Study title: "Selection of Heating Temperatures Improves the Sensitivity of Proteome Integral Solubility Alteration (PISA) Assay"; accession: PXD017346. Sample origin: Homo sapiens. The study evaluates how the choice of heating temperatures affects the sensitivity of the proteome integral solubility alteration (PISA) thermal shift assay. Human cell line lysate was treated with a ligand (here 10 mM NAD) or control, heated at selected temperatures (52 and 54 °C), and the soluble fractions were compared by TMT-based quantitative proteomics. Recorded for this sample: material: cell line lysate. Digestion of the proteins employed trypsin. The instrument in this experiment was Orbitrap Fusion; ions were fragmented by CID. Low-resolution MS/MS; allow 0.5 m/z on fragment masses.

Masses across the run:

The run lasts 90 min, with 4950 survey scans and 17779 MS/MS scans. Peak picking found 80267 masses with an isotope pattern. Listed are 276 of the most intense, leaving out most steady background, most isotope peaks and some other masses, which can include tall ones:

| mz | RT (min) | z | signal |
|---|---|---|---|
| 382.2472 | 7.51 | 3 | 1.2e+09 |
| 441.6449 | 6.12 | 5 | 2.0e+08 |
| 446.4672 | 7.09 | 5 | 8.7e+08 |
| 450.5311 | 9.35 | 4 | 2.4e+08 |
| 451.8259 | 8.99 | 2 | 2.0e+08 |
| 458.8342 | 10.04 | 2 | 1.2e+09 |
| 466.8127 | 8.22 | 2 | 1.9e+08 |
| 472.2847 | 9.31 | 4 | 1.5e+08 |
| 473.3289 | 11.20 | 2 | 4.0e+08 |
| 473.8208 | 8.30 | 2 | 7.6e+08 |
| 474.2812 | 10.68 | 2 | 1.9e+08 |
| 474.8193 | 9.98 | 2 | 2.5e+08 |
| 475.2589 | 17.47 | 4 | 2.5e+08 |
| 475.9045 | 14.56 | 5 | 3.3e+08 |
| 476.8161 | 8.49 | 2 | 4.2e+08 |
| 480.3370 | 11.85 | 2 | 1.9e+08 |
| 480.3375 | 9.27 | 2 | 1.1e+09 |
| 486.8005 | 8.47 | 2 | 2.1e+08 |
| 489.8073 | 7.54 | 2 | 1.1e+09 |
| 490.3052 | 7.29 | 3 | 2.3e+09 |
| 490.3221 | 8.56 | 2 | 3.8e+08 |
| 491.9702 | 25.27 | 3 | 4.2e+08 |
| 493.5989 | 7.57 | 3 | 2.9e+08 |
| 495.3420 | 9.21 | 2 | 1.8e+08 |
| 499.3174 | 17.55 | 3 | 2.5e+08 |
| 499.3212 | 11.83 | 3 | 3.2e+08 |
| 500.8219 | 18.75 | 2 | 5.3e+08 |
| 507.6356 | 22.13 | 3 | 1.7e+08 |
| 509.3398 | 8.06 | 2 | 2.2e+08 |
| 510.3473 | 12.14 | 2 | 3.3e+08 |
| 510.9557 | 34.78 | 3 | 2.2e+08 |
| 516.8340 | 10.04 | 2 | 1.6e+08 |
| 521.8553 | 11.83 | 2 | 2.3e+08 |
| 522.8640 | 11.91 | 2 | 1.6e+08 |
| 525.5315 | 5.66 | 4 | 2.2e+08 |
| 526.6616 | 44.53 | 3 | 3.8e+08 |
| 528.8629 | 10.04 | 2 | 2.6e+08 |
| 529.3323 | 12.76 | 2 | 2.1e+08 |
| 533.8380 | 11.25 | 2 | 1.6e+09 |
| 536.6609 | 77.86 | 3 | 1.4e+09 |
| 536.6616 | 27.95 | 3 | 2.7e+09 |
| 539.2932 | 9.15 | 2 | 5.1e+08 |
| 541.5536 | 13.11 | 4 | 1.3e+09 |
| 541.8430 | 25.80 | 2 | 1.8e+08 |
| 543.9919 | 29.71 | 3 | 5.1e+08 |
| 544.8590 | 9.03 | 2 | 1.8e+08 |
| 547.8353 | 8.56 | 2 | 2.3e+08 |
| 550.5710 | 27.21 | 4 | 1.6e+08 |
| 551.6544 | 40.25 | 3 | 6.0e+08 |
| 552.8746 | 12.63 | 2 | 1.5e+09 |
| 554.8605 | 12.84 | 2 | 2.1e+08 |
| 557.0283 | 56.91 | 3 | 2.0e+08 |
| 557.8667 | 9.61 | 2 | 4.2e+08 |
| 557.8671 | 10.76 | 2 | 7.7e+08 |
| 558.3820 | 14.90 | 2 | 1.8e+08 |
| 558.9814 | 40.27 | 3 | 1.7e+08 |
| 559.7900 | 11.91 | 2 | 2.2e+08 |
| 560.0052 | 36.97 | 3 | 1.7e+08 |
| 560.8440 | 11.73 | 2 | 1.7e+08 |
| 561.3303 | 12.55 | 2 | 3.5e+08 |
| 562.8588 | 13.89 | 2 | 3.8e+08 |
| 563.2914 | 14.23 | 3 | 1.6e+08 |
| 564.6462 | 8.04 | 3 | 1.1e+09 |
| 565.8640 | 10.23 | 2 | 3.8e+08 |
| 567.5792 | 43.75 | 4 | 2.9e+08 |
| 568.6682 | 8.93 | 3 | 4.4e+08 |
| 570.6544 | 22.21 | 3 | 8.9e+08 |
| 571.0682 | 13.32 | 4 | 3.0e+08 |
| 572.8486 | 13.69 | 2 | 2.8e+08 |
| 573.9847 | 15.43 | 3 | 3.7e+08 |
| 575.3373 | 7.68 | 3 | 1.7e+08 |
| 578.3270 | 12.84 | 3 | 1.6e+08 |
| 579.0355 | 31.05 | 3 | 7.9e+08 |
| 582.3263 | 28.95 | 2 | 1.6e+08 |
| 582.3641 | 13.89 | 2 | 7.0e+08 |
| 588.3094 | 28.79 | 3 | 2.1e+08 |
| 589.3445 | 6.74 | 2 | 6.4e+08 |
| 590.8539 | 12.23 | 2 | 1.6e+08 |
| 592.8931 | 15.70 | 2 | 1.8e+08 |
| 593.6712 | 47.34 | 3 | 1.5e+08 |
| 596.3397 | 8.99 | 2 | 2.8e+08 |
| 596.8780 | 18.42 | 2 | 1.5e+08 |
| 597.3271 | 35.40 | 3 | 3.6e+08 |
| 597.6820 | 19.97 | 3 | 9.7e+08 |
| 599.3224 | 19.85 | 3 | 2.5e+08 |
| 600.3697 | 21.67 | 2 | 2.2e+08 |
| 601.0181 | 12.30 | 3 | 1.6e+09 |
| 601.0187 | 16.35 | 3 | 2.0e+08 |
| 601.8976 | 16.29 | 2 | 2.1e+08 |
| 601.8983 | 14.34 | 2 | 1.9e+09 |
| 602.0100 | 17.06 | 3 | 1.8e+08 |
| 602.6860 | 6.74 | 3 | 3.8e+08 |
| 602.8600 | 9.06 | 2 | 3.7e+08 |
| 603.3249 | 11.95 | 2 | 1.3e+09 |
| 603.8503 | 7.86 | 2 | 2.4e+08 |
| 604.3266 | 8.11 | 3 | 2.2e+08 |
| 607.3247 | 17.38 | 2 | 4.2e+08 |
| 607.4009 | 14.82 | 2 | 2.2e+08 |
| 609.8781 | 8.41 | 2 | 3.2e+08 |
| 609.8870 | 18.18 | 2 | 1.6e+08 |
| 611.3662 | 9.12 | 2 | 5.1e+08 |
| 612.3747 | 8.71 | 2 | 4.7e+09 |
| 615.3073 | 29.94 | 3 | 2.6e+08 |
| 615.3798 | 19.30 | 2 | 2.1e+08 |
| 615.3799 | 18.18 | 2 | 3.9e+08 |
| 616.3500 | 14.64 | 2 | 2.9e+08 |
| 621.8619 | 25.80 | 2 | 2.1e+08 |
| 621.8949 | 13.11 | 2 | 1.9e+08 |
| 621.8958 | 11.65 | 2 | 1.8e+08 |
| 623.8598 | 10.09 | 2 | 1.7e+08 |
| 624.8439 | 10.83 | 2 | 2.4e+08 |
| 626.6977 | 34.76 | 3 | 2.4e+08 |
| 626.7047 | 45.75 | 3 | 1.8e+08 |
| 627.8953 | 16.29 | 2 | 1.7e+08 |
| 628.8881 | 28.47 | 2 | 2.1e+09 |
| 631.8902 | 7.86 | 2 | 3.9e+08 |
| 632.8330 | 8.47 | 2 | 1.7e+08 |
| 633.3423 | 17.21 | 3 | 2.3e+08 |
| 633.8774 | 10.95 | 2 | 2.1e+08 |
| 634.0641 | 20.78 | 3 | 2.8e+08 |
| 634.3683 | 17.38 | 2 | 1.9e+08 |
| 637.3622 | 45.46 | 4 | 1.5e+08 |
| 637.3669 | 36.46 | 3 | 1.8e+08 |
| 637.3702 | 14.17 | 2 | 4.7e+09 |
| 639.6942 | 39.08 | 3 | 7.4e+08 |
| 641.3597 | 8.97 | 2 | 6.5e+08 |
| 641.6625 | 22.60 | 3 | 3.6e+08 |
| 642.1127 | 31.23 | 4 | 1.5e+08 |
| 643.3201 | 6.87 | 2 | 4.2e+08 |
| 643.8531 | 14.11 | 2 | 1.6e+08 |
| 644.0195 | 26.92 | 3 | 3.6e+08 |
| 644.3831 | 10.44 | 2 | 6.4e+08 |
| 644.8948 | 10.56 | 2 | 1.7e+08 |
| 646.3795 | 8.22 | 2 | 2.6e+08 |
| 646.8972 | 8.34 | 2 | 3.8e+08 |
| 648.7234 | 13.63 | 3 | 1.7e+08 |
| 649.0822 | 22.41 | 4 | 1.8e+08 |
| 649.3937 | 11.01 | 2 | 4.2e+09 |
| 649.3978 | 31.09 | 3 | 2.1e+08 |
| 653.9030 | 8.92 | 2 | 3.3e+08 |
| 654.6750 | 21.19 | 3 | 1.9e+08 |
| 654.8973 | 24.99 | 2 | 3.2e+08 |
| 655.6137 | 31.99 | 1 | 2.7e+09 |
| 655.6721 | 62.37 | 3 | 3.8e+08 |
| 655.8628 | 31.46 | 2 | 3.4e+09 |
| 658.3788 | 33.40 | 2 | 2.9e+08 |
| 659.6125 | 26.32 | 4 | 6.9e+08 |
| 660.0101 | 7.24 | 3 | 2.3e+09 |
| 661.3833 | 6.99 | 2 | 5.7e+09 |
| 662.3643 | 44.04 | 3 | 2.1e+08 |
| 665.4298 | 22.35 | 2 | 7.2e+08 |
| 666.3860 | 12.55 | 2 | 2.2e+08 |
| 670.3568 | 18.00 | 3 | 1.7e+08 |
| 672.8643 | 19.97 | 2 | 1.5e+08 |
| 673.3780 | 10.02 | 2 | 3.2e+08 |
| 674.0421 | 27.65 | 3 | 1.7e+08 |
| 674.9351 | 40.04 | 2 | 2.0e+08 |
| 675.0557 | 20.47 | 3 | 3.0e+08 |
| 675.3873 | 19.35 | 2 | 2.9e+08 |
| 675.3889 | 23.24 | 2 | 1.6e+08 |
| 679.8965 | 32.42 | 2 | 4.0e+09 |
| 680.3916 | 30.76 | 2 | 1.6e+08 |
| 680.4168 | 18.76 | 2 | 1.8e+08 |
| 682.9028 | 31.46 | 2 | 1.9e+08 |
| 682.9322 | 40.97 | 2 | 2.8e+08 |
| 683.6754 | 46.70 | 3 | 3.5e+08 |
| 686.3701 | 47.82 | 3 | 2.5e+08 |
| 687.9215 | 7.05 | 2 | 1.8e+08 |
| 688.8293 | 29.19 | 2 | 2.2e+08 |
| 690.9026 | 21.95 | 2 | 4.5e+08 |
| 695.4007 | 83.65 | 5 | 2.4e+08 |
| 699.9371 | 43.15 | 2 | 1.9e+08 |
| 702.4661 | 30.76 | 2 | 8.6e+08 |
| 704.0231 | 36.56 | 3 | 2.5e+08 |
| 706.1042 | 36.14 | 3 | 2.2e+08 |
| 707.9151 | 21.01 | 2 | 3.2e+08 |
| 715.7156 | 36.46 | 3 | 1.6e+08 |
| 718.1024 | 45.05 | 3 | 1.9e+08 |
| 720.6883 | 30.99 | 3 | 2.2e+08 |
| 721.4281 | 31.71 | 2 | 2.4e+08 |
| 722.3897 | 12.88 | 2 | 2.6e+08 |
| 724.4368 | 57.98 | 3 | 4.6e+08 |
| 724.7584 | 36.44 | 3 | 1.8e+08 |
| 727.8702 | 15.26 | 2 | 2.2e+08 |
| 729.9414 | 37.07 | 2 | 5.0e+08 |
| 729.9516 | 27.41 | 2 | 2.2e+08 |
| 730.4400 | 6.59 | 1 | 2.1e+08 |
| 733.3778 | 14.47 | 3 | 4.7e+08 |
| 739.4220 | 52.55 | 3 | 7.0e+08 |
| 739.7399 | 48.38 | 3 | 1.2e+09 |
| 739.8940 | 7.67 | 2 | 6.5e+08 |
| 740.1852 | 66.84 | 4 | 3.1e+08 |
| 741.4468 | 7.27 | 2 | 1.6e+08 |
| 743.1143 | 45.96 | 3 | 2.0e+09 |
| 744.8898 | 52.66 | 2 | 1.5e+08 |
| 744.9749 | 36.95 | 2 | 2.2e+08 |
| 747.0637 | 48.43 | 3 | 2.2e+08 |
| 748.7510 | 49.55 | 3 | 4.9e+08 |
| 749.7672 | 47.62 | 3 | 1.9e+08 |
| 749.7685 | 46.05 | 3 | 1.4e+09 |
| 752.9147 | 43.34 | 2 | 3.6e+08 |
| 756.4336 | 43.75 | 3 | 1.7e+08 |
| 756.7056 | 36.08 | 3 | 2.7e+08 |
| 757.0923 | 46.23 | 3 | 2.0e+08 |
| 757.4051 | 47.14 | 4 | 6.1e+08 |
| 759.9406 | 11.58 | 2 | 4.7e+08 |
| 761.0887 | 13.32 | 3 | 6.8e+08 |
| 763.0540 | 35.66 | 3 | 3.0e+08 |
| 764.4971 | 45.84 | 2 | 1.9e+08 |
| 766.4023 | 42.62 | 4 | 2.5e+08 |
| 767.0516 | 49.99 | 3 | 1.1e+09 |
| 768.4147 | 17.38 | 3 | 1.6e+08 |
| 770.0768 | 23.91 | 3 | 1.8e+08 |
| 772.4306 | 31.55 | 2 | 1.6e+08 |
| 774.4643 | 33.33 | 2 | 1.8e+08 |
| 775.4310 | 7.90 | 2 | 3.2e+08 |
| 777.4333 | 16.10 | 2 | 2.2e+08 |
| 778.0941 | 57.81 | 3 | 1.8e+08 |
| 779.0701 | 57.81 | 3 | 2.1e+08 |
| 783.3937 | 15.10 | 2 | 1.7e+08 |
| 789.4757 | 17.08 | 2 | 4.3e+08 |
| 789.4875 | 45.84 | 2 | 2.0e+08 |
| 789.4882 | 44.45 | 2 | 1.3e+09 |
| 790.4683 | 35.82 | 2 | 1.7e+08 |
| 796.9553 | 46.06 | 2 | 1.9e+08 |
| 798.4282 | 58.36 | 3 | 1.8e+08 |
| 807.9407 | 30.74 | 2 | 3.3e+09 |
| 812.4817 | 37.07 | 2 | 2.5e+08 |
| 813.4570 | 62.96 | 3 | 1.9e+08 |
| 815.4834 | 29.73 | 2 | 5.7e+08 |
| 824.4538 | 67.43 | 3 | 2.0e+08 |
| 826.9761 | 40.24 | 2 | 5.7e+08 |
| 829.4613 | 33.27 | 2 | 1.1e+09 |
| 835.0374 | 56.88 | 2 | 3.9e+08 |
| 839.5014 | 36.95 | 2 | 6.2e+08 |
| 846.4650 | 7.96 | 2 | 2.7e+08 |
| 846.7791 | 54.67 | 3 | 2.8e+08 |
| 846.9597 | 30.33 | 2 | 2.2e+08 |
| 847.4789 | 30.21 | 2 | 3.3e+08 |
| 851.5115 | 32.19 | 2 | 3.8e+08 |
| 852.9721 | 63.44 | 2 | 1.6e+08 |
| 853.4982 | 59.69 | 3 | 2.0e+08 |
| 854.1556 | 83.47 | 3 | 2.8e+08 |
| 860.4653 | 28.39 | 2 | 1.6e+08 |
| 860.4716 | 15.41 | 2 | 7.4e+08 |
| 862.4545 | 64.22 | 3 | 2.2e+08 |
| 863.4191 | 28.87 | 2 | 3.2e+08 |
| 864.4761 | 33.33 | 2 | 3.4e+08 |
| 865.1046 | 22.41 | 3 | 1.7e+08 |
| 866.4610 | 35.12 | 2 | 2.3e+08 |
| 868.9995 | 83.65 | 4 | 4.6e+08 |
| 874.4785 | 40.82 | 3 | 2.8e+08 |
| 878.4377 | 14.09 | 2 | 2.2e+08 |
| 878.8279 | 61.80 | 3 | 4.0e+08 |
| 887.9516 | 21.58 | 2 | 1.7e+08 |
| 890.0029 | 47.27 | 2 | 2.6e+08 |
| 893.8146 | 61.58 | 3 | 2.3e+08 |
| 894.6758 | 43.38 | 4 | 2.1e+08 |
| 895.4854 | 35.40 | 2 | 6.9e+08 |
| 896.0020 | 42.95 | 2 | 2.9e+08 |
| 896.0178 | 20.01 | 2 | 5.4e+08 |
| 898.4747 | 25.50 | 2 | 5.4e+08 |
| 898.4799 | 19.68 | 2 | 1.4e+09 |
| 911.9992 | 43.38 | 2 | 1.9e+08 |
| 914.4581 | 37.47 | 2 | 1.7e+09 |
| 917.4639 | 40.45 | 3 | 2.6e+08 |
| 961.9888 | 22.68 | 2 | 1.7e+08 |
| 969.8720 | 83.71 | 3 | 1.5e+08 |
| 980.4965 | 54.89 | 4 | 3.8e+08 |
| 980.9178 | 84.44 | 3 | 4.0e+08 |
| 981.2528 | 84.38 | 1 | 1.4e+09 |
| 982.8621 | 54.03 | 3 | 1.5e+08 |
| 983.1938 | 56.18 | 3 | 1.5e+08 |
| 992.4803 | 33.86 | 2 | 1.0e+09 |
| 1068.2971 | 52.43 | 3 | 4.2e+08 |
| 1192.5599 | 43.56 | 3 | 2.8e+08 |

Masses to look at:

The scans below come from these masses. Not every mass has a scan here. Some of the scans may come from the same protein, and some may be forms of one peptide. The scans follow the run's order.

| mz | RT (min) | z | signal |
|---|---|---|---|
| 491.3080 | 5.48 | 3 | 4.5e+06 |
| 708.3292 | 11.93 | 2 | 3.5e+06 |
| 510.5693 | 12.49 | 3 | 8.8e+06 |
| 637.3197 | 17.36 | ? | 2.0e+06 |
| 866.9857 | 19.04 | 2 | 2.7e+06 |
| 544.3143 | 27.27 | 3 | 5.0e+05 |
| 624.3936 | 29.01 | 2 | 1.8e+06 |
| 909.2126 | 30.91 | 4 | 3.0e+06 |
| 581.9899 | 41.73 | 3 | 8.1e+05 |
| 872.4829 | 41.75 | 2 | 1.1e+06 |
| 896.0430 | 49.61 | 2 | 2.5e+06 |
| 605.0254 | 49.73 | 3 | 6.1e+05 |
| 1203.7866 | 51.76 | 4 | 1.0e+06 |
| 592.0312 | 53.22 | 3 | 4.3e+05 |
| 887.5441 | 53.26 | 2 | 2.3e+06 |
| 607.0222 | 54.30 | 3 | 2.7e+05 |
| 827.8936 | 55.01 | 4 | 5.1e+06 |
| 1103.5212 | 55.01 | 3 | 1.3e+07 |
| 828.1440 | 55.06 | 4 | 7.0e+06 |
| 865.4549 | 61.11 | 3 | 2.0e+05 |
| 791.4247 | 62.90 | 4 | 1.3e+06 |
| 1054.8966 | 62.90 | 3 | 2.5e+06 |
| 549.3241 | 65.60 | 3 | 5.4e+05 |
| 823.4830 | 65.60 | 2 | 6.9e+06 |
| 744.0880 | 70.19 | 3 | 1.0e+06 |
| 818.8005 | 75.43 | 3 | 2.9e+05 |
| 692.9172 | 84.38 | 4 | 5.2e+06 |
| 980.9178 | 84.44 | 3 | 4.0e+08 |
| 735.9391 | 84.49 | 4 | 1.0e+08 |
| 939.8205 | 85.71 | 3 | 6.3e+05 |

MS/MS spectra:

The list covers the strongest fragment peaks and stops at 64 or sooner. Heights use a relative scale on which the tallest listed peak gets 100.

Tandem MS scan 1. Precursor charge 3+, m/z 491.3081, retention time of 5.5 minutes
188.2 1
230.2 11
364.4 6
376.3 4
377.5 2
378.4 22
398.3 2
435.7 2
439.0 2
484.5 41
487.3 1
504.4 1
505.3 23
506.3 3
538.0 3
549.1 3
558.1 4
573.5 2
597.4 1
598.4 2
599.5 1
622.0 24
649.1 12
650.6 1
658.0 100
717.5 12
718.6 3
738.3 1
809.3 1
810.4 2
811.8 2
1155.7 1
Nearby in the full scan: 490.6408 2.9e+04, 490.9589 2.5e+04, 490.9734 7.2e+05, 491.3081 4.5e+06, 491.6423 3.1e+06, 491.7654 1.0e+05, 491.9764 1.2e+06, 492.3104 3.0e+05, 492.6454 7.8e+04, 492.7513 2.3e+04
Marked peaks:
- b5++, 484.5
- y2+, 505.3
- b3++, 378.4
- y4+, 717.5
- y1+, 376.3
- y5++, 538.0
- y2+ M+1, 506.3
- y4+ M+1, 718.6
- b6++, 549.1
- b2+, 398.3
- y6++, 573.5
Proposed peptide: (tmt)-PAK(tmt)PDEK(tmt)
Posterior probability: 99%
From: Exosome RNA helicase MTR4 (MTREX, P42285)

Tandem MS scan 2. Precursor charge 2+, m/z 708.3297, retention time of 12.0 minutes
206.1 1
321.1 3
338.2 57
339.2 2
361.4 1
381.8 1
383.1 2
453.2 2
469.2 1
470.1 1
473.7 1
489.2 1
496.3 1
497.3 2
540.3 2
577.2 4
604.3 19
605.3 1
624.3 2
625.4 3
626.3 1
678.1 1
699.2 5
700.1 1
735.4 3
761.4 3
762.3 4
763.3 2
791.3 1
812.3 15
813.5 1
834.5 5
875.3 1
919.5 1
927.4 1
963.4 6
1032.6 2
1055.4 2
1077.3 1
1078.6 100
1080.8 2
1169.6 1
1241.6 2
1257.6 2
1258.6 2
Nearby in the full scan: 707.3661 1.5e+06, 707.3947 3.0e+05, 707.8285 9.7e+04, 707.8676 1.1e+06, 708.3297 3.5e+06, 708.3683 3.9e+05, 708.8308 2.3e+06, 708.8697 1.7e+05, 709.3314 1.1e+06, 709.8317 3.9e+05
Marked peaks:
- b7+, 1078.6
- y2+, 338.2
- b3+, 604.3
- y6+, 812.3
- b6+, 963.4
- parent-H2O++, 699.2
- b5+, 834.5
- y2-NH3+, 321.1
- b4+, 735.4
- y3+, 453.2
- y6+ M+1, 813.5
- b3+ M+1, 605.3
Proposed peptide: (tmt)-MQDMVEDYR
Posterior probability: 99%
From: Keratin, type II cytoskeletal 1 (KRT1, P04264) (or a close relative), a common contaminant

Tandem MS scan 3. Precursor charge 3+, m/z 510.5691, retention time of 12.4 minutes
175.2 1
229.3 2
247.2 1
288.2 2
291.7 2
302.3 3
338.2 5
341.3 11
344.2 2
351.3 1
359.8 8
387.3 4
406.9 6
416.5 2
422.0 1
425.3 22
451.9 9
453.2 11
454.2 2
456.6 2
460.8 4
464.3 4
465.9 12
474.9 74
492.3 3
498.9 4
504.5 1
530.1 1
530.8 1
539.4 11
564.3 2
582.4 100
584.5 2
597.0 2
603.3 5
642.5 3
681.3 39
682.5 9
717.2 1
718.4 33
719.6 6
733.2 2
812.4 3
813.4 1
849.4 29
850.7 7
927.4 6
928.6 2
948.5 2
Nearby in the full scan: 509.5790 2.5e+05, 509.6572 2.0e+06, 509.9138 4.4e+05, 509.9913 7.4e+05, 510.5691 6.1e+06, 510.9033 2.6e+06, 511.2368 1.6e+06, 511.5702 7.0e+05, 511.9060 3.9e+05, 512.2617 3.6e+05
Relative to scan 2, this peptide measures about 114.04 Da heavier. The peaks in common include scan 2's y2+, y3+ and y6+. Shifted by that mass: that scan's b3+ to 718.4 (b4+ here), b4+ to 849.4 (b5+ here), b5+ to 948.5 (b6+ here).
Marked peaks:
- y4+, 582.4
- b6++, 474.9
- y5+, 681.3
- b4+, 718.4
- b5+, 849.4
- b5++, 425.3
- b6-H2O++, 465.9
- b7++, 539.4
- y5++, 341.3
- y3+, 453.2
- y5+ M+1, 682.5
- b4++, 359.8
- y6++, 406.9
- y7+, 927.4
- y2+, 338.2
- b3+, 603.3
- y7++, 464.3
- y6+, 812.4
- b6+, 948.5
- b1+, 344.2
- y7+ M+1, 928.6
- y3+ M+1, 454.2
- y6+ M+1, 813.4
Proposed peptide: (tmt)-NMQDMVEDYR
Posterior probability: 99%
From: Keratin, type II cytoskeletal 1 (KRT1, P04264) (or a close relative), a common contaminant

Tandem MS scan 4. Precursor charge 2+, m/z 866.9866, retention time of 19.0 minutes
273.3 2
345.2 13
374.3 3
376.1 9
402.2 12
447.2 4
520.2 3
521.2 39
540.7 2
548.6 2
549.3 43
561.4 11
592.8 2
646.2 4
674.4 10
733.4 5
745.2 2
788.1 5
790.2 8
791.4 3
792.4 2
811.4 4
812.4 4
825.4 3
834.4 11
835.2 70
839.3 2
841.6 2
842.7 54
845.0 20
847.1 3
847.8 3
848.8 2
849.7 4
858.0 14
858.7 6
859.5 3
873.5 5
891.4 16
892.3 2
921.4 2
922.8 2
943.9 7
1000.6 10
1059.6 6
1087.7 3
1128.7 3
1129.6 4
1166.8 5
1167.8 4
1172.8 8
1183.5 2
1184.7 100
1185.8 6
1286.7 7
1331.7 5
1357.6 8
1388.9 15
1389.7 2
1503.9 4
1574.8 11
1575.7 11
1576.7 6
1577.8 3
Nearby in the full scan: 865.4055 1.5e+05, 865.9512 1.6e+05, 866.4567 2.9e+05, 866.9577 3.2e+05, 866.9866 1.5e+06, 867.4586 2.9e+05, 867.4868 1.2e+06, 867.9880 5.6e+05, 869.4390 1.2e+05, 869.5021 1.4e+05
Marked peaks:
- y10+, 1184.7
- y6+, 842.7
- b3+, 549.3
- a3+, 521.2
- b7+, 891.4
- y12+, 1388.9
- parent-H2O++, 858.0
- b1+, 345.2
- b2+, 402.2
- y3+, 561.4
- y4+, 674.4
- y8+, 1000.6
- y1+, 376.1
- b6+, 790.2
- b12+, 1357.6
- b10+, 1172.8
- b11+, 1286.7
- y10+ M+1, 1185.8
- b9+, 1059.6
- b5+, 733.4
- b7-H2O+, 873.5
- y11+, 1331.7
- y10-H2O+, 1166.8
- b4+, 646.2
- y2+, 447.2
- b6+ M+1, 791.4
- a2+, 374.3
- y9+, 1087.7
- y6-NH3+, 825.4
- y12+ M+1, 1389.7
- b7+ M+1, 892.3
Proposed peptide: (tmt)-DGFPSGTPALNAK(tmt)
Posterior probability: 99%
From: Serine/threonine-protein kinase PAK 2 (PAK2, Q13177)

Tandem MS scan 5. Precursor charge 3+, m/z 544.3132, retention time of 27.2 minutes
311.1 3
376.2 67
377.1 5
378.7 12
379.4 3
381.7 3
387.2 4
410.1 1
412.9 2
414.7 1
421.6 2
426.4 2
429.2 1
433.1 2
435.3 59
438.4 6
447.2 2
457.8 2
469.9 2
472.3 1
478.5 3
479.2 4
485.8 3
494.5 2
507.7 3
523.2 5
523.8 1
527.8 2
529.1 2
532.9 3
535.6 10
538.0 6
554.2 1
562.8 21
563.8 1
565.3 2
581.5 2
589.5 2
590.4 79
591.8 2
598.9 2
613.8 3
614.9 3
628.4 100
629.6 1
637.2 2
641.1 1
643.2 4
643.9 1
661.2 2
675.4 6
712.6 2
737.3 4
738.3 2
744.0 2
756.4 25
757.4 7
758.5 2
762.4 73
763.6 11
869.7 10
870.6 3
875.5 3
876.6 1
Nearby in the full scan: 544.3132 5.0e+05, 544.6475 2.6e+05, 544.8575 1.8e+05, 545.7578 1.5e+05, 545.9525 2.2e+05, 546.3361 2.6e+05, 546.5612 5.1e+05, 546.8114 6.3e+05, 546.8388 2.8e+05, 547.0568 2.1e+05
Marked peaks:
- b10++, 628.4
- y5+, 762.4
- y1+, 376.2
- b6++, 435.3
- b5+, 756.4
- b9++, 562.8
- b5++, 378.7
- y5+ M+1, 763.6
- b6+, 869.7
- b5+ M+1, 757.4
- y6++, 438.4
- y4+, 675.4
- y1+ M+1, 377.1
- y5++, 381.7
- y6+, 875.5
- b6+ M+1, 870.6
- y6+ M+1, 876.6
Proposed peptide: (tmt)-EIGNIISD(-h2o)AMK(tmt)
Posterior probability: 60%
Close rivals: (tmt)-EIGNIIS(-h2o)DAMK(tmt), 30%
Localization is not certain.
From: 60 kDa heat shock protein, mitochondrial (HSPD1, P10809)

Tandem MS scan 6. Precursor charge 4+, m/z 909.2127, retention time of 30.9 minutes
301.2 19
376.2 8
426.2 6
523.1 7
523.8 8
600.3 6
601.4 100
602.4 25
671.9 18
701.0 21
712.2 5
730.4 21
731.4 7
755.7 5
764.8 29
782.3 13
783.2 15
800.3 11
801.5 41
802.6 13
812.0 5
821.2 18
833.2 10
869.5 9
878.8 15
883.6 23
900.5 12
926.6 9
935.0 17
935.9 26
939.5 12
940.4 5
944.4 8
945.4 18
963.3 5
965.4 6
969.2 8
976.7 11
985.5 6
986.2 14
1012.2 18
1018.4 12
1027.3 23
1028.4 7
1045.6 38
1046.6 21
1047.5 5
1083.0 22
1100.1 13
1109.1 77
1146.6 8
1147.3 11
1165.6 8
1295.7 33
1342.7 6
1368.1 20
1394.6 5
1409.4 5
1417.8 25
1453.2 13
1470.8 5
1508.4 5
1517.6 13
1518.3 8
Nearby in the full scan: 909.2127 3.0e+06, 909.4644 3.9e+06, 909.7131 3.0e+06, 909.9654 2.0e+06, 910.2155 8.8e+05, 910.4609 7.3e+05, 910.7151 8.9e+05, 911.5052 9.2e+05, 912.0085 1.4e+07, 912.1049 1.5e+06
Marked peaks:
- y3+, 601.4
- y5+, 801.5
- b8+, 1045.6
- y3+ M+1, 602.4
- y14++ or y6-NH3+, 883.6
- y18++, 1083.0
- y11++, 701.0
- b8+ M+1, 1046.6
- y4+, 730.4
- b24++, 1368.1
- y3++, 301.2
- b16++, 935.0
- b15++, 878.8
- b26++, 1453.2
- y5+ M+1, 802.6
- b27++, 1517.6
- y12++, 782.3
- y6+, 900.5
- b17-H2O++, 976.7
- y13++, 833.2
- b15-H2O++, 869.5
- y1+, 376.2
- b7+, 944.4
- y4+ M+1, 731.4
- b17++, 985.5
- b11+, 1342.7
- b27-H2O++, 1508.4
- b12+, 1470.8
Proposed peptide: (tmt)-TAQQNGDTPEAQGLDITTYGESNLVAEPQK(tmt)
Posterior probability: 99%
From: Condensin complex subunit 2 (NCAPH, Q15003)

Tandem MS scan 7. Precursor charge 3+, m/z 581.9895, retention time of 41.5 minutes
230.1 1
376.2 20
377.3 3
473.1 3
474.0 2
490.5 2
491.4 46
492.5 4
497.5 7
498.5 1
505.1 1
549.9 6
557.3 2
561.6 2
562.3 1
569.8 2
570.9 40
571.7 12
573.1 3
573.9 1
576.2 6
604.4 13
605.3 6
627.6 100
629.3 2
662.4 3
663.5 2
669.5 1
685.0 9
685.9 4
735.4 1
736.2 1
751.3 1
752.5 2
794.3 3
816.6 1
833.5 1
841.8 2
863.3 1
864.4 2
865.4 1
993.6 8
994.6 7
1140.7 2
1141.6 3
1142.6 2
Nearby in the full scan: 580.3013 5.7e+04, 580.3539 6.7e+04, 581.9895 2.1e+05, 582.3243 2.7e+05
Marked peaks:
- b8++, 627.6
- y2+, 491.4
- b7++, 570.9
- y1+, 376.2
- y3+, 604.4
- b9++ or y9-H2O++, 685.0
- b6+, 993.6
- b6++, 497.5
- parent-H2O+++, 576.2
- y2+ M+1, 492.5
- y1+ M+1, 377.3
- b7+, 1140.7
- b5+, 864.4
- b5+ M+1, 865.4
Proposed peptide: (tmt)-QYTLEEFLDK(tmt)
Posterior probability: 99%
From: Citron Rho-interacting kinase (CIT, O14578)

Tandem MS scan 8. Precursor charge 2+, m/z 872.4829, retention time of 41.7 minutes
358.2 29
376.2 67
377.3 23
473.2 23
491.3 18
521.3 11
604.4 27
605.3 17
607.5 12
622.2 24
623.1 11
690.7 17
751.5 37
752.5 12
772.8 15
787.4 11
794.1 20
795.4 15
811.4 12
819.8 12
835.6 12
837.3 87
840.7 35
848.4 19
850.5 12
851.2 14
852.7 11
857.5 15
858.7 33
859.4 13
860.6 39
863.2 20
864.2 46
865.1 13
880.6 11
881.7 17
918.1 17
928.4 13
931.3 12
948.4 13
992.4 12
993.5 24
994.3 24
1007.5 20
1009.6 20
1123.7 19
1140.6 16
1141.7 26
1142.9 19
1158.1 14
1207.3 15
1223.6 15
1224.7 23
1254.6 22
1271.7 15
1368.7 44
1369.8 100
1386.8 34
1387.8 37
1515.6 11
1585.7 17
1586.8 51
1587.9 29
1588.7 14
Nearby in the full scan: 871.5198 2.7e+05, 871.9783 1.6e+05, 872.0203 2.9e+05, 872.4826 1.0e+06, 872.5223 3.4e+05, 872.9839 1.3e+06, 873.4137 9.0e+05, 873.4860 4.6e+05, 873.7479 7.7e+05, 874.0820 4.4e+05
Same neutral mass as scan 7, at another charge and at about the same time. Recurring here: that scan's b6+, b7+, y1+, y2+ and y3+.
Marked peaks:
- y1+, 376.2
- b9+, 1368.7
- y4+, 751.5
- y9+ M+1, 1387.8
- y9+, 1386.8
- b1+, 358.2
- y3+, 604.4
- b6+, 993.5
- b3+, 622.2
- y1+ M+1, 377.3
- y6+, 1009.6
- y2+, 491.3
- b7+, 1140.6
- y8+, 1223.6
- y4+ M+1, 752.5
- b3+ M+1, 623.1
- b2+, 521.3
Proposed peptide: (tmt)-QYTLEEFLDK(tmt)
Posterior probability: 99%
From: Citron Rho-interacting kinase (CIT, O14578)

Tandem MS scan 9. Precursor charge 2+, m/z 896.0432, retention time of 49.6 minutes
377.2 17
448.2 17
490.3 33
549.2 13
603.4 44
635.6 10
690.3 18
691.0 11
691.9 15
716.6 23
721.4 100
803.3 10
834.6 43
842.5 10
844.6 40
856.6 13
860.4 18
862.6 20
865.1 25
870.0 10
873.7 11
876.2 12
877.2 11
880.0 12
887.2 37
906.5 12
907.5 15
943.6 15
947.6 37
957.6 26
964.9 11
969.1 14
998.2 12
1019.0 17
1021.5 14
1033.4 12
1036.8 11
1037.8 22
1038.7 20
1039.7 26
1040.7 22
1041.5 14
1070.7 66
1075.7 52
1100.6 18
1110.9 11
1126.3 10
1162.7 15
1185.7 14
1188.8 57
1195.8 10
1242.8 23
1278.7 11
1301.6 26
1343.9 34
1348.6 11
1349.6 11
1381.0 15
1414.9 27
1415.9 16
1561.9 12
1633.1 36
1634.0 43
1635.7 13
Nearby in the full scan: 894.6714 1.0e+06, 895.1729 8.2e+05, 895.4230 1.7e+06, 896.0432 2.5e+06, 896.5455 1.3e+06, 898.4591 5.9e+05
Marked peaks:
- b5+, 721.4
- y7+, 1070.7
- b9+, 1188.8
- b8+, 1075.7
- y3+, 603.4
- b6+, 834.6
- y5+, 844.6
- parent-H2O++, 887.2
- b7+, 947.6
- y10+, 1343.9
- y2+, 490.3
- y11+, 1414.9
- y6+, 957.6
- b10+, 1301.6
- y9+, 1242.8
- y4+, 716.6
- b1+, 377.2
- b2+, 448.2
- y8+, 1185.7
- b3+, 549.2
Proposed peptide: (tmt)-FATGDIIQIINK(tmt)
Posterior probability: 99%
From: 55 kDa erythrocyte membrane protein (MPP1, Q00013)

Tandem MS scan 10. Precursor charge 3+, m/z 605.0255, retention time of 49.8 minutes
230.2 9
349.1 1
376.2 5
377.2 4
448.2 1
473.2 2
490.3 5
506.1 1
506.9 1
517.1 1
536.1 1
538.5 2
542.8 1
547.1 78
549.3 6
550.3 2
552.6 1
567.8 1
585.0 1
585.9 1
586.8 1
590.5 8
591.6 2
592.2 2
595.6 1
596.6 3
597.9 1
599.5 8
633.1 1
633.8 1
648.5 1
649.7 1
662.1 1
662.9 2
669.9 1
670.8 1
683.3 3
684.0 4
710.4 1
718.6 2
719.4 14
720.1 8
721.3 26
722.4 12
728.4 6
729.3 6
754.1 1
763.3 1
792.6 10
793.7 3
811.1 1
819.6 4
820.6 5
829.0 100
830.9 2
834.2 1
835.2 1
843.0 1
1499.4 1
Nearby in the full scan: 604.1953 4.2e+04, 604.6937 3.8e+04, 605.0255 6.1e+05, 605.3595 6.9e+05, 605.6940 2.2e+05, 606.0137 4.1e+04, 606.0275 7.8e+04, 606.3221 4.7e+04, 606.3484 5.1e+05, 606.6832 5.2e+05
Marked peaks: no ion series assigned
Proposed peptide: no peptide assigned

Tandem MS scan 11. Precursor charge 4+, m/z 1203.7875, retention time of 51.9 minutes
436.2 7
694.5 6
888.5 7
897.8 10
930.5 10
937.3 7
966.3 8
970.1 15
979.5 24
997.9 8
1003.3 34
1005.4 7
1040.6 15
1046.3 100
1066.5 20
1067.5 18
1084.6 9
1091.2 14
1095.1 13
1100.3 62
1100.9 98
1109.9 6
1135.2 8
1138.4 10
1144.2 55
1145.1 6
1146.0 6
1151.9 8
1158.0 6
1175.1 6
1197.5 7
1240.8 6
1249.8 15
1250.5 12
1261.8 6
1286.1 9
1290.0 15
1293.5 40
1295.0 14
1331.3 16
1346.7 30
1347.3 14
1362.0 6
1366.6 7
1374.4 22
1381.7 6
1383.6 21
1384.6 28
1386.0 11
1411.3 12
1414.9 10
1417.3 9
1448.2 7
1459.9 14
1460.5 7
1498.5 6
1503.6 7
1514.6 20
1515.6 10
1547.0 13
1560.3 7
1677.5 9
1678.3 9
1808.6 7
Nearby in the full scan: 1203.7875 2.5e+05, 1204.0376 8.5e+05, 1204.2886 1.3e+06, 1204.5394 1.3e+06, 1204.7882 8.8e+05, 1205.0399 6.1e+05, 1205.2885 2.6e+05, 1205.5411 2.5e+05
Marked peaks:
- b27+++, 1046.3
- b28+++, 1100.3
- b29+++, 1144.2
- b26+++, 1003.3
- b25+++, 979.5
- y10+, 1383.6
- y11+, 1514.6
- y8+, 1066.5
- b31+++, 1249.8
- b38+++, 1547.0
- b24-H2O++ or b24-NH3++, 1386.0
- y11+ M+1, 1515.6
- y27++ or y12+, 1677.5
- b17++, 997.9
- b30++, 1808.6
- y9+, 1197.5
- y3+, 436.2
- y7+, 937.3
- y24+++, 1005.4
- b26++, 1503.6
- y5+, 694.5
- b19++, 1109.9
Proposed peptide: (tmt)-SSTSPSIINEDVIINGHSHEDDNPFAEYMWMENEEEFNR
Posterior probability: 99%
From: Polyadenylate-binding protein-interacting protein 2 (PAIP2, Q9BPZ3)

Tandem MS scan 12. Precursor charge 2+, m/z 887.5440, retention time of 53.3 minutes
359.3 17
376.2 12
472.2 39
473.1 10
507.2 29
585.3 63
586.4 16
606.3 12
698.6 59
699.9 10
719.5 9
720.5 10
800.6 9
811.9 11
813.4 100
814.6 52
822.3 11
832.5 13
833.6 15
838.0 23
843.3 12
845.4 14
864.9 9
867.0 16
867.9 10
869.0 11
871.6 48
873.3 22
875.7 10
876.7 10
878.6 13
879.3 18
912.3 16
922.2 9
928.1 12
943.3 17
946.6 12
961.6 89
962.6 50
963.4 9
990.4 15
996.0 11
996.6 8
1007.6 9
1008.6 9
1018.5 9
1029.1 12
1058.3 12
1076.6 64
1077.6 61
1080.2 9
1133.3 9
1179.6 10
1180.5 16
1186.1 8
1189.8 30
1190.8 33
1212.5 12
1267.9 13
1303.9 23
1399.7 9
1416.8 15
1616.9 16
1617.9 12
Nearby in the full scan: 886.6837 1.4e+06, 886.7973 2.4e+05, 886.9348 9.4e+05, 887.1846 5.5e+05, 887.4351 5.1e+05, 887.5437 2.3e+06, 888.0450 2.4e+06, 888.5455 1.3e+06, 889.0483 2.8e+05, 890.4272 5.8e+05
Marked peaks:
- b5+, 813.4
- y6+, 961.6
- y7+, 1076.6
- b3+, 585.3
- b4+, 698.6
- b5+ M+1, 814.6
- y6+ M+1, 962.6
- b2+, 472.2
- y8+, 1189.8
- y2+, 507.2
- b1+, 359.3
- b3+ M+1, 586.4
- b9+, 1267.9
- parent-H2O++, 878.6
- y5+, 832.5
- y1+, 376.2
- y3+, 606.3
- b2+ M+1, 473.1
- y4+, 719.5
Proposed peptide: (tmt)-ELIIN(deam)EILVMK(tmt)
Posterior probability: 99%
From: Serine/threonine-protein kinase PAK 2 (PAK2, Q13177)

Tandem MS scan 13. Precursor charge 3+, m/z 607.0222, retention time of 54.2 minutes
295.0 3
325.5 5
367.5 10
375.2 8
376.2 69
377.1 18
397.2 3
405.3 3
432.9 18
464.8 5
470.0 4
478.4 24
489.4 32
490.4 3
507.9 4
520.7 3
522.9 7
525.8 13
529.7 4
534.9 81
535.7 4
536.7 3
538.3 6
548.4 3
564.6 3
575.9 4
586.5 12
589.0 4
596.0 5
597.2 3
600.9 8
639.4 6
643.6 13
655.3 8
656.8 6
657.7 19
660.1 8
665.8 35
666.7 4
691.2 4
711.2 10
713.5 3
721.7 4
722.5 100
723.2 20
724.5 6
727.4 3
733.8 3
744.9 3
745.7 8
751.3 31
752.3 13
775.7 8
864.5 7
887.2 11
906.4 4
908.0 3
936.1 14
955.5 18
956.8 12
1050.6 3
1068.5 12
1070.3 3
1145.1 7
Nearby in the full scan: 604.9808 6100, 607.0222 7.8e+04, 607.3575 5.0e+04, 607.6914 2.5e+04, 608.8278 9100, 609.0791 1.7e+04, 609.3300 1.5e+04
Marked peaks:
- b10++, 722.5
- b7++, 534.9
- y1+, 376.2
- b9++, 665.8
- y2+ or y6++, 489.4
- y4+, 751.3
- b6++, 478.4
- y1+ M+1, 377.1
- b6+, 955.5
- y5++, 432.9
- b7-H2O++, 525.8
- y4+ M+1, 752.3
- b7+, 1068.5
- parent-H2O+++, 600.9
- y5+, 864.5
- b7-H2O+, 1050.6
Proposed peptide: (tmt)-NWNTPIIFDLK(tmt)
Posterior probability: 99%
From: Intraflagellar transport protein 80 homolog (IFT80, Q9P2H3)

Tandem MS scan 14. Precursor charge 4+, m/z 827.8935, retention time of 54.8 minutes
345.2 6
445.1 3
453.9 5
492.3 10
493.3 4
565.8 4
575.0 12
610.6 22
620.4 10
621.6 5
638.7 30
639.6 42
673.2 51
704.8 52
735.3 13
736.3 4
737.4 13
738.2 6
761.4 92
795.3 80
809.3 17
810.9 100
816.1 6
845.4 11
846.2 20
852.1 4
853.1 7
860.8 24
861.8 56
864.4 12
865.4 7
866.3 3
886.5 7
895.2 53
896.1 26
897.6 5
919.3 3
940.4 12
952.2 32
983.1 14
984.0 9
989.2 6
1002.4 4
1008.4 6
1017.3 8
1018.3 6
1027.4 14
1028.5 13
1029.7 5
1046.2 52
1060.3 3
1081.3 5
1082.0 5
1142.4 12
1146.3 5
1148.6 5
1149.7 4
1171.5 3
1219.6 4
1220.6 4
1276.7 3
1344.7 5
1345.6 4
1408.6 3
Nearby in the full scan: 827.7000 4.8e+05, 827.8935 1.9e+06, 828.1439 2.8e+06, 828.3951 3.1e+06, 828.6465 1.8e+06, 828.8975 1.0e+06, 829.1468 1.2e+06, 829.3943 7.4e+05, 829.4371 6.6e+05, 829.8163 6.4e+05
Marked peaks:
- y14++, 795.3
- y16++, 895.2
- y12++, 673.2
- b10++, 638.7
- b14++, 860.8
- b9++, 610.6
- b5+, 809.3
- y9+, 1027.4
- b16++, 983.1
- y13++, 737.4
- y7+, 735.3
- b8++, 575.0
- y8+, 864.4
- y15++, 845.4
- y6+, 620.4
- y4+, 492.3
- y18++, 1017.3
- y8+ M+1, 865.4
- y3+, 345.2
- b8+, 1148.6
- y12+, 1344.7
- y12+ M+1, 1345.6
- y4+ M+1, 493.3
- b9+, 1219.6
- y7+ M+1, 736.3
- b8+ M+1, 1149.7
- b9+ M+1, 1220.6
- b10+, 1276.7
Proposed peptide: (tmt)-TFSDEPLEAGMIVTDEPGYYEDGAFGIR
Posterior probability: 99%
From: Xaa-Pro aminopeptidase 1 (XPNPEP1, Q9NQW7)

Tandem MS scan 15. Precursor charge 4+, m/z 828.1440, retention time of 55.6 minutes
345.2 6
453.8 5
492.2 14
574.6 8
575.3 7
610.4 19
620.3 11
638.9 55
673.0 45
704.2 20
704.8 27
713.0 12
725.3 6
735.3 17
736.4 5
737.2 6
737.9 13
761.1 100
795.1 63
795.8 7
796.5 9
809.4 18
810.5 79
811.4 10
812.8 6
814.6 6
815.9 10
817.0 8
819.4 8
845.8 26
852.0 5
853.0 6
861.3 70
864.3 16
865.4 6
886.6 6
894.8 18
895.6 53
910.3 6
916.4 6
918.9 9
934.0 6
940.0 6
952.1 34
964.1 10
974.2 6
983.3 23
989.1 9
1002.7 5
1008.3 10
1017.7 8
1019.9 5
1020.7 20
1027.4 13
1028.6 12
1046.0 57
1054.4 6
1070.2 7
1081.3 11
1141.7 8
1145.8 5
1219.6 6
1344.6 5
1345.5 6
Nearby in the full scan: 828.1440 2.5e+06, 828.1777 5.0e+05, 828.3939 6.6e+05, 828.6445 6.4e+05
Marked peaks:
- b12++, 761.1
- b13++, 810.5
- b14++, 861.3
- y14++, 795.1
- b10++, 638.9
- y12++, 673.0
- y15++, 845.8
- b16++, 983.3
- b9++, 610.4
- y16++, 894.8
- b5+, 809.4
- y7+, 735.3
- y8+, 864.3
- y4+, 492.2
- y9+, 1027.4
- y6+, 620.3
- y20++, 1081.3
- b15++, 918.9
- b19++, 1141.7
- y8+ M+1, 865.4
- y3+, 345.2
- b9+, 1219.6
- y13++, 737.2
- y12+, 1344.6
- b14-H2O++, 852.0
- y7+ M+1, 736.4
Proposed peptide: (tmt)-TFSDEPLEAGMIVTDEPGYYEDGAFGIR isolated at M+1
Posterior probability: 99%
From: Xaa-Pro aminopeptidase 1 (XPNPEP1, Q9NQW7)

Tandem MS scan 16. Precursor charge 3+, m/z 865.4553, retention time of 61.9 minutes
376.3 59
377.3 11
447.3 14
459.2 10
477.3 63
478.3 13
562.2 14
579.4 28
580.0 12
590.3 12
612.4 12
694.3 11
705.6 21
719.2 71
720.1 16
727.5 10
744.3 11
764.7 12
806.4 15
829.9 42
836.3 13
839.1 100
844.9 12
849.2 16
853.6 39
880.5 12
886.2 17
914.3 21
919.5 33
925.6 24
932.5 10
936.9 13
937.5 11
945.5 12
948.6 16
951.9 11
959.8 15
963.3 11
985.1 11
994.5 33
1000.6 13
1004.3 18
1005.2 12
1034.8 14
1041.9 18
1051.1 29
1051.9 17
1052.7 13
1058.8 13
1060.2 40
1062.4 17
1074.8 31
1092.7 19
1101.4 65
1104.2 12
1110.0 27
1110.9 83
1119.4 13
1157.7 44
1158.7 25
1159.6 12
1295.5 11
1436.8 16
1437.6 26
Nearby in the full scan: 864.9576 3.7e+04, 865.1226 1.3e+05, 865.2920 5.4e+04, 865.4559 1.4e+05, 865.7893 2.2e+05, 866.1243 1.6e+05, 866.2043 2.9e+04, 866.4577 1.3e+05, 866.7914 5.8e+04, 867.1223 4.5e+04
Marked peaks: no ion series assigned
Proposed peptide: no reliable match

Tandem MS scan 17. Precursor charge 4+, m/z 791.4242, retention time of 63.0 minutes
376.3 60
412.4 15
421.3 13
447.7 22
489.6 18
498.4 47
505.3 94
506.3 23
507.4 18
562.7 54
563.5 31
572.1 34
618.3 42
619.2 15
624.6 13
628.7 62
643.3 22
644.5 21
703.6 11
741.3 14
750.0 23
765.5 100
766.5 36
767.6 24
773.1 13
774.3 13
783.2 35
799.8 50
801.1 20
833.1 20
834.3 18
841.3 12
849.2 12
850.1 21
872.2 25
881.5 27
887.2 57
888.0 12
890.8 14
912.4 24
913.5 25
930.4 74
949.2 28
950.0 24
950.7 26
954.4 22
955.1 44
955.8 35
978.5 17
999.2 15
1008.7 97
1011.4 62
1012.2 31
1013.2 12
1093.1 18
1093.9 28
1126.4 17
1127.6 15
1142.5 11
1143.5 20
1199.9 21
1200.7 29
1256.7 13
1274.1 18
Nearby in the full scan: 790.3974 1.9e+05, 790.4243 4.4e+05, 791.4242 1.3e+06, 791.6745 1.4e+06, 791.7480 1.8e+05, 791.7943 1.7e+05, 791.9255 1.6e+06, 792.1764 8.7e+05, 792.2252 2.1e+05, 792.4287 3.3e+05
Marked peaks:
- y4+, 765.5
- y2+, 505.3
- y16++, 1011.4
- y1+, 376.3
- b13++, 799.8
- y3+, 618.3
- y4+ M+1, 766.5
- y12++, 783.2
- b7+, 912.4
- y2+ M+1, 506.3
- b12++, 750.0
- b4+, 643.3
- y15++, 954.4
- b21++, 1199.9
- y13++, 833.1
- b19++, 1093.1
- y18++, 1126.4
- y6+, 978.5
- b17-H2O++, 999.2
- y3+ M+1, 619.2
- y14++, 890.8
- y9++, 624.6
- b6+, 841.3
- b9+, 1142.5
- y11++, 703.6
Proposed peptide: (tmt)-AVENPTATEIQDVC(cam)SAVGLNVFLEK(tmt)
Posterior probability: 99%
From: Signal recognition particle 19 kDa protein (SRP19, P09132)

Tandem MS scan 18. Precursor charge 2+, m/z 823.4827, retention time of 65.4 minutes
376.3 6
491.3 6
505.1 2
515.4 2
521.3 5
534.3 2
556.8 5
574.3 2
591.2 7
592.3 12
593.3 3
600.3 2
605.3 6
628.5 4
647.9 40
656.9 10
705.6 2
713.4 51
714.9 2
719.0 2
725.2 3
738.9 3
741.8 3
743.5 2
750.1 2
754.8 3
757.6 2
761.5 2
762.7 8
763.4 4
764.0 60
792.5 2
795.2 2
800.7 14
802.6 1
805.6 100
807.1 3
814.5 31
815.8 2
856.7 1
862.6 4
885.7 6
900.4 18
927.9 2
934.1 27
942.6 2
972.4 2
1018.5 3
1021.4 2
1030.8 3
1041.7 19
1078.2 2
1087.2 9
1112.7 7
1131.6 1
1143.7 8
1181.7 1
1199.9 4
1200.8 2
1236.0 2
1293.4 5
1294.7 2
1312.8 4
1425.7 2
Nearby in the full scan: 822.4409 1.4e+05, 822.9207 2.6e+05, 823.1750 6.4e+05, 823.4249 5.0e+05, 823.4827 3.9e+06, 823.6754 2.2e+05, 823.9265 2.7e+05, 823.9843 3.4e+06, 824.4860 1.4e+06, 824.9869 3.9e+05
Marked peaks:
- b9+, 1041.7
- b10+, 1112.7
- y6+, 605.3
- b11+, 1199.9
- b12+, 1312.8
- b4+, 628.5
- y11+, 1018.5
- b11+ M+1, 1200.8
- y8+, 761.5
- b12-H2O+, 1294.7
- b8+, 942.6
Proposed peptide: (tmt)-TALLDAAGVASLLTT
Posterior probability: 90%
From: 60 kDa heat shock protein, mitochondrial (HSPD1, P10809)

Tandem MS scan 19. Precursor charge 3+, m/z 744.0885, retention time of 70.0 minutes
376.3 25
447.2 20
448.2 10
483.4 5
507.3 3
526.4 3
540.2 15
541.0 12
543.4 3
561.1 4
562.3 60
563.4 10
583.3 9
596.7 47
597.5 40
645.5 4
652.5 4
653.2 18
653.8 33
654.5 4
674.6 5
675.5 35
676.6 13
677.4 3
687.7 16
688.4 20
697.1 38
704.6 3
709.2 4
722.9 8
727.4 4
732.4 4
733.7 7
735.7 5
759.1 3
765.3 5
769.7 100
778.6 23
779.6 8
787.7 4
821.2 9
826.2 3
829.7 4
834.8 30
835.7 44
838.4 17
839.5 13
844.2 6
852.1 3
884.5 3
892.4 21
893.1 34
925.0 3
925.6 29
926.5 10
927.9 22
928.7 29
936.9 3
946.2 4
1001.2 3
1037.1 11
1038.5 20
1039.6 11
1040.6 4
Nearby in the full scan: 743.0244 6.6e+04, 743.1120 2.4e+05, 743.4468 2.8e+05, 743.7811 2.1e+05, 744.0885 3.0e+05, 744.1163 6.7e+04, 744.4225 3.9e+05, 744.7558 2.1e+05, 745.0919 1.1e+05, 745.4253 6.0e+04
Marked peaks:
- y3+, 562.3
- b9++, 596.7
- b11++, 697.1
- y4+, 675.5
- b10++, 653.8
- b13++, 834.8
- y6+, 925.6
- y1+, 376.3
- b12++, 778.6
- b15++, 927.9
- b14++, 892.4
- y7+, 1038.5
- y2+, 447.2
- y5+, 838.4
- b8++, 540.2
- y4+ M+1, 676.6
- y7+ M+1, 1039.6
- y3+ M+1, 563.4
- y6+ M+1, 926.5
- y11++, 733.7
- b4+, 652.5
Proposed peptide: (tmt)-GLDHIAENILSYLDAK(tmt)
Posterior probability: 99%
From: F-box/WD repeat-containing protein 1A (BTRC, Q9Y297)

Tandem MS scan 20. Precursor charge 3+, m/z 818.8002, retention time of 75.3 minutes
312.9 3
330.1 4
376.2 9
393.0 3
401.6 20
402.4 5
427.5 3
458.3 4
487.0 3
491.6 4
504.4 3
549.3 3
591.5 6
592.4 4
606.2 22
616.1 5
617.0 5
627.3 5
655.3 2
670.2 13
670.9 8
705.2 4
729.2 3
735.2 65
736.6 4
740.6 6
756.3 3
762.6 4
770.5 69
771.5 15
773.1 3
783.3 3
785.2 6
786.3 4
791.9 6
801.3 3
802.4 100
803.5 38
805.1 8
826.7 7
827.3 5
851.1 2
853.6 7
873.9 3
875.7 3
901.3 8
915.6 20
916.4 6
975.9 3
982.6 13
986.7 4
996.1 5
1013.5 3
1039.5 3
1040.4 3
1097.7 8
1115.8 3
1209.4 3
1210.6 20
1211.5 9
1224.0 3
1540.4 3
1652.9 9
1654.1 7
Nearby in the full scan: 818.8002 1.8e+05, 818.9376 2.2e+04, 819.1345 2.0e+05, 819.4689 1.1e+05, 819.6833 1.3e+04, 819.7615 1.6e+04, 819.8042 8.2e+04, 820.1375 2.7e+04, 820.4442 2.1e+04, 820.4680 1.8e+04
Marked peaks:
- y5+, 802.4
- b13++, 770.5
- b12++, 735.2
- y5+ M+1, 803.5
- b10++, 606.2
- b10+, 1210.6
- y5++, 401.6
- y6+, 915.6
- b11++ or y10-H2O++, 670.2
- b8+, 982.6
- b10+ M+1, 1211.5
- y1+, 376.2
- b14+, 1652.9
- b7+, 853.6
- b14+ M+1, 1654.1
- y6+ M+1, 916.4
- y3+, 591.5
- b6+, 740.6
- b5+, 627.3
- y7+, 986.7
- y6++, 458.3
- b15++, 875.7
- y12++, 801.3
- y2+, 504.4
Proposed peptide: (tmt)-GLGGILLEDIEEALPNSQK(tmt)
Posterior probability: 99%
From: Transcription initiation factor IIE subunit beta (GTF2E2, P29084)

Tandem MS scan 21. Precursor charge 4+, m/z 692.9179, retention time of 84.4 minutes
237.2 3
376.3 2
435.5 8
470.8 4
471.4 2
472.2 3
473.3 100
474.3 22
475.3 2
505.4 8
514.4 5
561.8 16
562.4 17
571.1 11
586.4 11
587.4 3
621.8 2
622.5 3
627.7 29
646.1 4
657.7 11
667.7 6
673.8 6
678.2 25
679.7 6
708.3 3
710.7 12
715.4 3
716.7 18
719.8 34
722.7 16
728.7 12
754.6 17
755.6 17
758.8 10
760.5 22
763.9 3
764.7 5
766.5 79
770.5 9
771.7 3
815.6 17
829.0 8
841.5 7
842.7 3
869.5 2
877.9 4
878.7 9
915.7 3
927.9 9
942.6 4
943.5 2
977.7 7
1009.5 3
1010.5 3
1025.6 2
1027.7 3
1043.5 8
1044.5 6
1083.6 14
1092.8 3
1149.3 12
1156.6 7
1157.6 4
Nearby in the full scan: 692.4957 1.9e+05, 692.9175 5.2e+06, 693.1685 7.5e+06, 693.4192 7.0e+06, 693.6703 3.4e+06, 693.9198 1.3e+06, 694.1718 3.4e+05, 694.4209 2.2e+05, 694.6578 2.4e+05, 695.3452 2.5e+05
Marked peaks:
- y2+, 473.3
- b13-H2O++, 719.8
- b11++, 627.7
- b12++, 678.2
- y2+ M+1, 474.3
- b13++, 728.7
- b3+ or b10++, 571.1
- y3+, 586.4
- y10++, 657.7
- y12++, 758.8
- b6+, 770.5
- b17++, 927.9
- b7++, 435.5
- y2++, 237.2
- b9-H2O+, 1009.5
- y3+ M+1, 587.4
- y4+, 715.4
- b7+, 869.5
- y1+, 376.3
Proposed peptide: (tmt)-LLDAAGVASLLTTAEVVVTEIPK(tmt)
Posterior probability: 99%
From: 60 kDa heat shock protein, mitochondrial (HSPD1, P10809)

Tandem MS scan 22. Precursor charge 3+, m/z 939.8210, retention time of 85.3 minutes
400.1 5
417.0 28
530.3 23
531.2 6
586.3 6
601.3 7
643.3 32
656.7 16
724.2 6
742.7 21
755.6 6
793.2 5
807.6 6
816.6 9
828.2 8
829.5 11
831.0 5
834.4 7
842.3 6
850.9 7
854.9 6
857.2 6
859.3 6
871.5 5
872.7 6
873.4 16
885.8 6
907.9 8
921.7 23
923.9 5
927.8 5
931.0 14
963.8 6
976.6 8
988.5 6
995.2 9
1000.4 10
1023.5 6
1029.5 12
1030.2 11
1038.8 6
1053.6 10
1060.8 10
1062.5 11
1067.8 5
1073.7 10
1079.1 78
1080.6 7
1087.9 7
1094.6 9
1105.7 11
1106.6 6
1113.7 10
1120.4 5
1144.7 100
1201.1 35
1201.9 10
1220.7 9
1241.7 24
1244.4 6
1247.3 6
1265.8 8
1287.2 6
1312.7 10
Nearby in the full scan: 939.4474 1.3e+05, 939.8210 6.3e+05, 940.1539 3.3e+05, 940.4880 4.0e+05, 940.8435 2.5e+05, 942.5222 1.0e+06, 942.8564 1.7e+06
Marked peaks:
- b19++, 1144.7
- b18-H2O++, 1079.1
- b20++, 1201.1
- y5+, 643.3
- b9+, 1241.7
- b15++, 921.7
- y4+, 530.3
- b12++, 742.7
- b17-H2O++, 1029.5
- y9+, 1105.7
- y7+, 829.5
- b8+, 1113.7
- b10+, 1312.7
- b7+, 1000.4
- b16++, 995.2
- y8+, 976.6
- b18++, 1087.9
- b3+, 586.3
- y4+ M+1, 531.2
- b13++, 807.6
- y9+ M+1, 1106.6
- b6+, 871.5
Proposed peptide: (tmt)-EVQDGIELQAGDEVEFSVILNQR
Posterior probability: 99%
From: Cold shock domain-containing protein E1 (CSDE1, O75534)

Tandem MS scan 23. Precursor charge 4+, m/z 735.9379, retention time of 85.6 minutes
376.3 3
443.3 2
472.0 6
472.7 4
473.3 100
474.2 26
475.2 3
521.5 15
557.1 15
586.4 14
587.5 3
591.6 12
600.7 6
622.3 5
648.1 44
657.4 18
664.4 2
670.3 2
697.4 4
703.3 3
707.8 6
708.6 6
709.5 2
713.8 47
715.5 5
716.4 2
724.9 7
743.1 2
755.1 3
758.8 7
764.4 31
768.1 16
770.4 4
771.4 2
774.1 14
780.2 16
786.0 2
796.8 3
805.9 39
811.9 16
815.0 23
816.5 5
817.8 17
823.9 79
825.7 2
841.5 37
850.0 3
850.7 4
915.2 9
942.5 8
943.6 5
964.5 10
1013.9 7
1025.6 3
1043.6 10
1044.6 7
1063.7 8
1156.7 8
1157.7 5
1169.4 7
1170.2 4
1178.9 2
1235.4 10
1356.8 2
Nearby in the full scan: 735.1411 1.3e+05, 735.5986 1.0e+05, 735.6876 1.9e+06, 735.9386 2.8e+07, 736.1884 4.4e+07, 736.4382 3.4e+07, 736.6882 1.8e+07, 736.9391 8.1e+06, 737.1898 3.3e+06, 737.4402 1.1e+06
Against scan 21, the neutral mass is about 172.08 Da heavier. The peaks in common include that scan's y1+, y2+, y3+, y4+ and y12++. Shifted by that mass, divided by the ion's charge: scan 21's b6+ to 942.5 (b8+ here), b7++ to 521.5 (b9++ here), b11++ to 713.8 (b13++ here), b12++ to 764.4 (b14++ here).
Marked peaks:
- y2+, 473.3
- b13++, 713.8
- b12-H2O++, 648.1
- b15-H2O++ or y13-H2O++, 805.9
- b14++, 764.4
- y2+ M+1, 474.2
- y13++, 815.0
- b9++, 521.5
- b10++ or y8++, 557.1
- y3+, 586.4
- b18++, 964.5
- y15++, 915.2
- b8+, 942.5
- y12++, 758.8
- y11++, 707.8
- b8+ M+1, 943.6
- y5+, 816.5
- y4+, 715.5
- y4-H2O+, 697.4
- b16++, 850.0
- y3+ M+1, 587.5
- y1+, 376.3
- y4+ M+1, 716.4
Proposed peptide: (tmt)-TALLDAAGVASLLTTAEVVVTEIPK(tmt)
Posterior probability: 99%
From: 60 kDa heat shock protein, mitochondrial (HSPD1, P10809)

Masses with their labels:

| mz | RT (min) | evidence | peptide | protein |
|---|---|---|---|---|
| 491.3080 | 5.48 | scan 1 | (tmt)-PAK(tmt)PDEK(tmt) | MTREX |
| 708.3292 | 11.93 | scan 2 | (tmt)-MQDMVEDYR | KRT1 (or a close relative), a contaminant |
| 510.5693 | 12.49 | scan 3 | (tmt)-NMQDMVEDYR | KRT1 (or a close relative), a contaminant |
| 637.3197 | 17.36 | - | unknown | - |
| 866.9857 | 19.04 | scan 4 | (tmt)-DGFPSGTPALNAK(tmt) | PAK2 |
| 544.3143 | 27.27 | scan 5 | (tmt)-EIGNIISD(-h2o)AMK(tmt) (site uncertain) | HSPD1 |
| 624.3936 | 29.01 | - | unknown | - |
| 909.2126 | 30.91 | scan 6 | (tmt)-TAQQNGDTPEAQGLDITTYGESNLVAEPQK(tmt) | NCAPH |
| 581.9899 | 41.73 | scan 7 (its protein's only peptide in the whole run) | (tmt)-QYTLEEFLDK(tmt) | CIT (rests on one peptide) |
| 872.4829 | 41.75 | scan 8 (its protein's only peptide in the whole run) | (tmt)-QYTLEEFLDK(tmt) | CIT (rests on one peptide) |
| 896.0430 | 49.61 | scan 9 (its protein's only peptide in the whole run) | (tmt)-FATGDIIQIINK(tmt) | MPP1 (rests on one peptide) |
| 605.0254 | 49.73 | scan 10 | unknown | - |
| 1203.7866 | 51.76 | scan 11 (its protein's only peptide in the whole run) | (tmt)-SSTSPSIINEDVIINGHSHEDDNPFAEYMWMENEEEFNR | PAIP2 (rests on one peptide) |
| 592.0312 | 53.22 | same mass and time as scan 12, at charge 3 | (tmt)-ELIIN(deam)EILVMK(tmt) | PAK2 |
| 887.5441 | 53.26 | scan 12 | (tmt)-ELIIN(deam)EILVMK(tmt) | PAK2 |
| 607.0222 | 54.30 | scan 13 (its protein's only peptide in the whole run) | (tmt)-NWNTPIIFDLK(tmt) | IFT80 (rests on one peptide) |
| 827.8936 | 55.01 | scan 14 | (tmt)-TFSDEPLEAGMIVTDEPGYYEDGAFGIR | XPNPEP1 |
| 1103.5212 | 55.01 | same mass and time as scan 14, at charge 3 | (tmt)-TFSDEPLEAGMIVTDEPGYYEDGAFGIR | XPNPEP1 |
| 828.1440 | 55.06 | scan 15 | (tmt)-TFSDEPLEAGMIVTDEPGYYEDGAFGIR isolated at M+1 | XPNPEP1 |
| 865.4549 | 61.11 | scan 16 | unknown | - |
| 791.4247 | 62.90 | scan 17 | (tmt)-AVENPTATEIQDVC(cam)SAVGLNVFLEK(tmt) | SRP19 |
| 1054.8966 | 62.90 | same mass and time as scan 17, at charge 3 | (tmt)-AVENPTATEIQDVC(cam)SAVGLNVFLEK(tmt) | SRP19 |
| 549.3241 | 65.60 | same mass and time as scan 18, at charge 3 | (tmt)-TALLDAAGVASLLTT | HSPD1 |
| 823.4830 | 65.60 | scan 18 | (tmt)-TALLDAAGVASLLTT | HSPD1 |
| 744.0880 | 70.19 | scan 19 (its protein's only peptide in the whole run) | (tmt)-GLDHIAENILSYLDAK(tmt) | BTRC (rests on one peptide) |
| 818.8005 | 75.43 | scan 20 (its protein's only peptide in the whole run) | (tmt)-GLGGILLEDIEEALPNSQK(tmt) | GTF2E2 (rests on one peptide) |
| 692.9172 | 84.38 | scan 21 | (tmt)-LLDAAGVASLLTTAEVVVTEIPK(tmt) | HSPD1 |
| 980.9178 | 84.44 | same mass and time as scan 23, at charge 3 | (tmt)-TALLDAAGVASLLTTAEVVVTEIPK(tmt) | HSPD1 |
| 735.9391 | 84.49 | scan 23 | (tmt)-TALLDAAGVASLLTTAEVVVTEIPK(tmt) | HSPD1 |
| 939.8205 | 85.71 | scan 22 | (tmt)-EVQDGIELQAGDEVEFSVILNQR | CSDE1 |

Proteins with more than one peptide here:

- Scans 2 and 3: 2 peptides of Keratin, type II cytoskeletal 1 (KRT1, P04264), a common contaminant. These scans cover residues 258-267 of its 644 residues.
- Scans 4 and 12: 2 peptides of Serine/threonine-protein kinase PAK 2 (PAK2, Q13177). These scans cover residues 148-160 and 289-299 of its 524 residues.
- Scans 5, 18, 21 and 23: 4 peptides of 60 kDa heat shock protein, mitochondrial (HSPD1, P10809). These scans cover residues 181-191 and 527-551 of its 573 residues.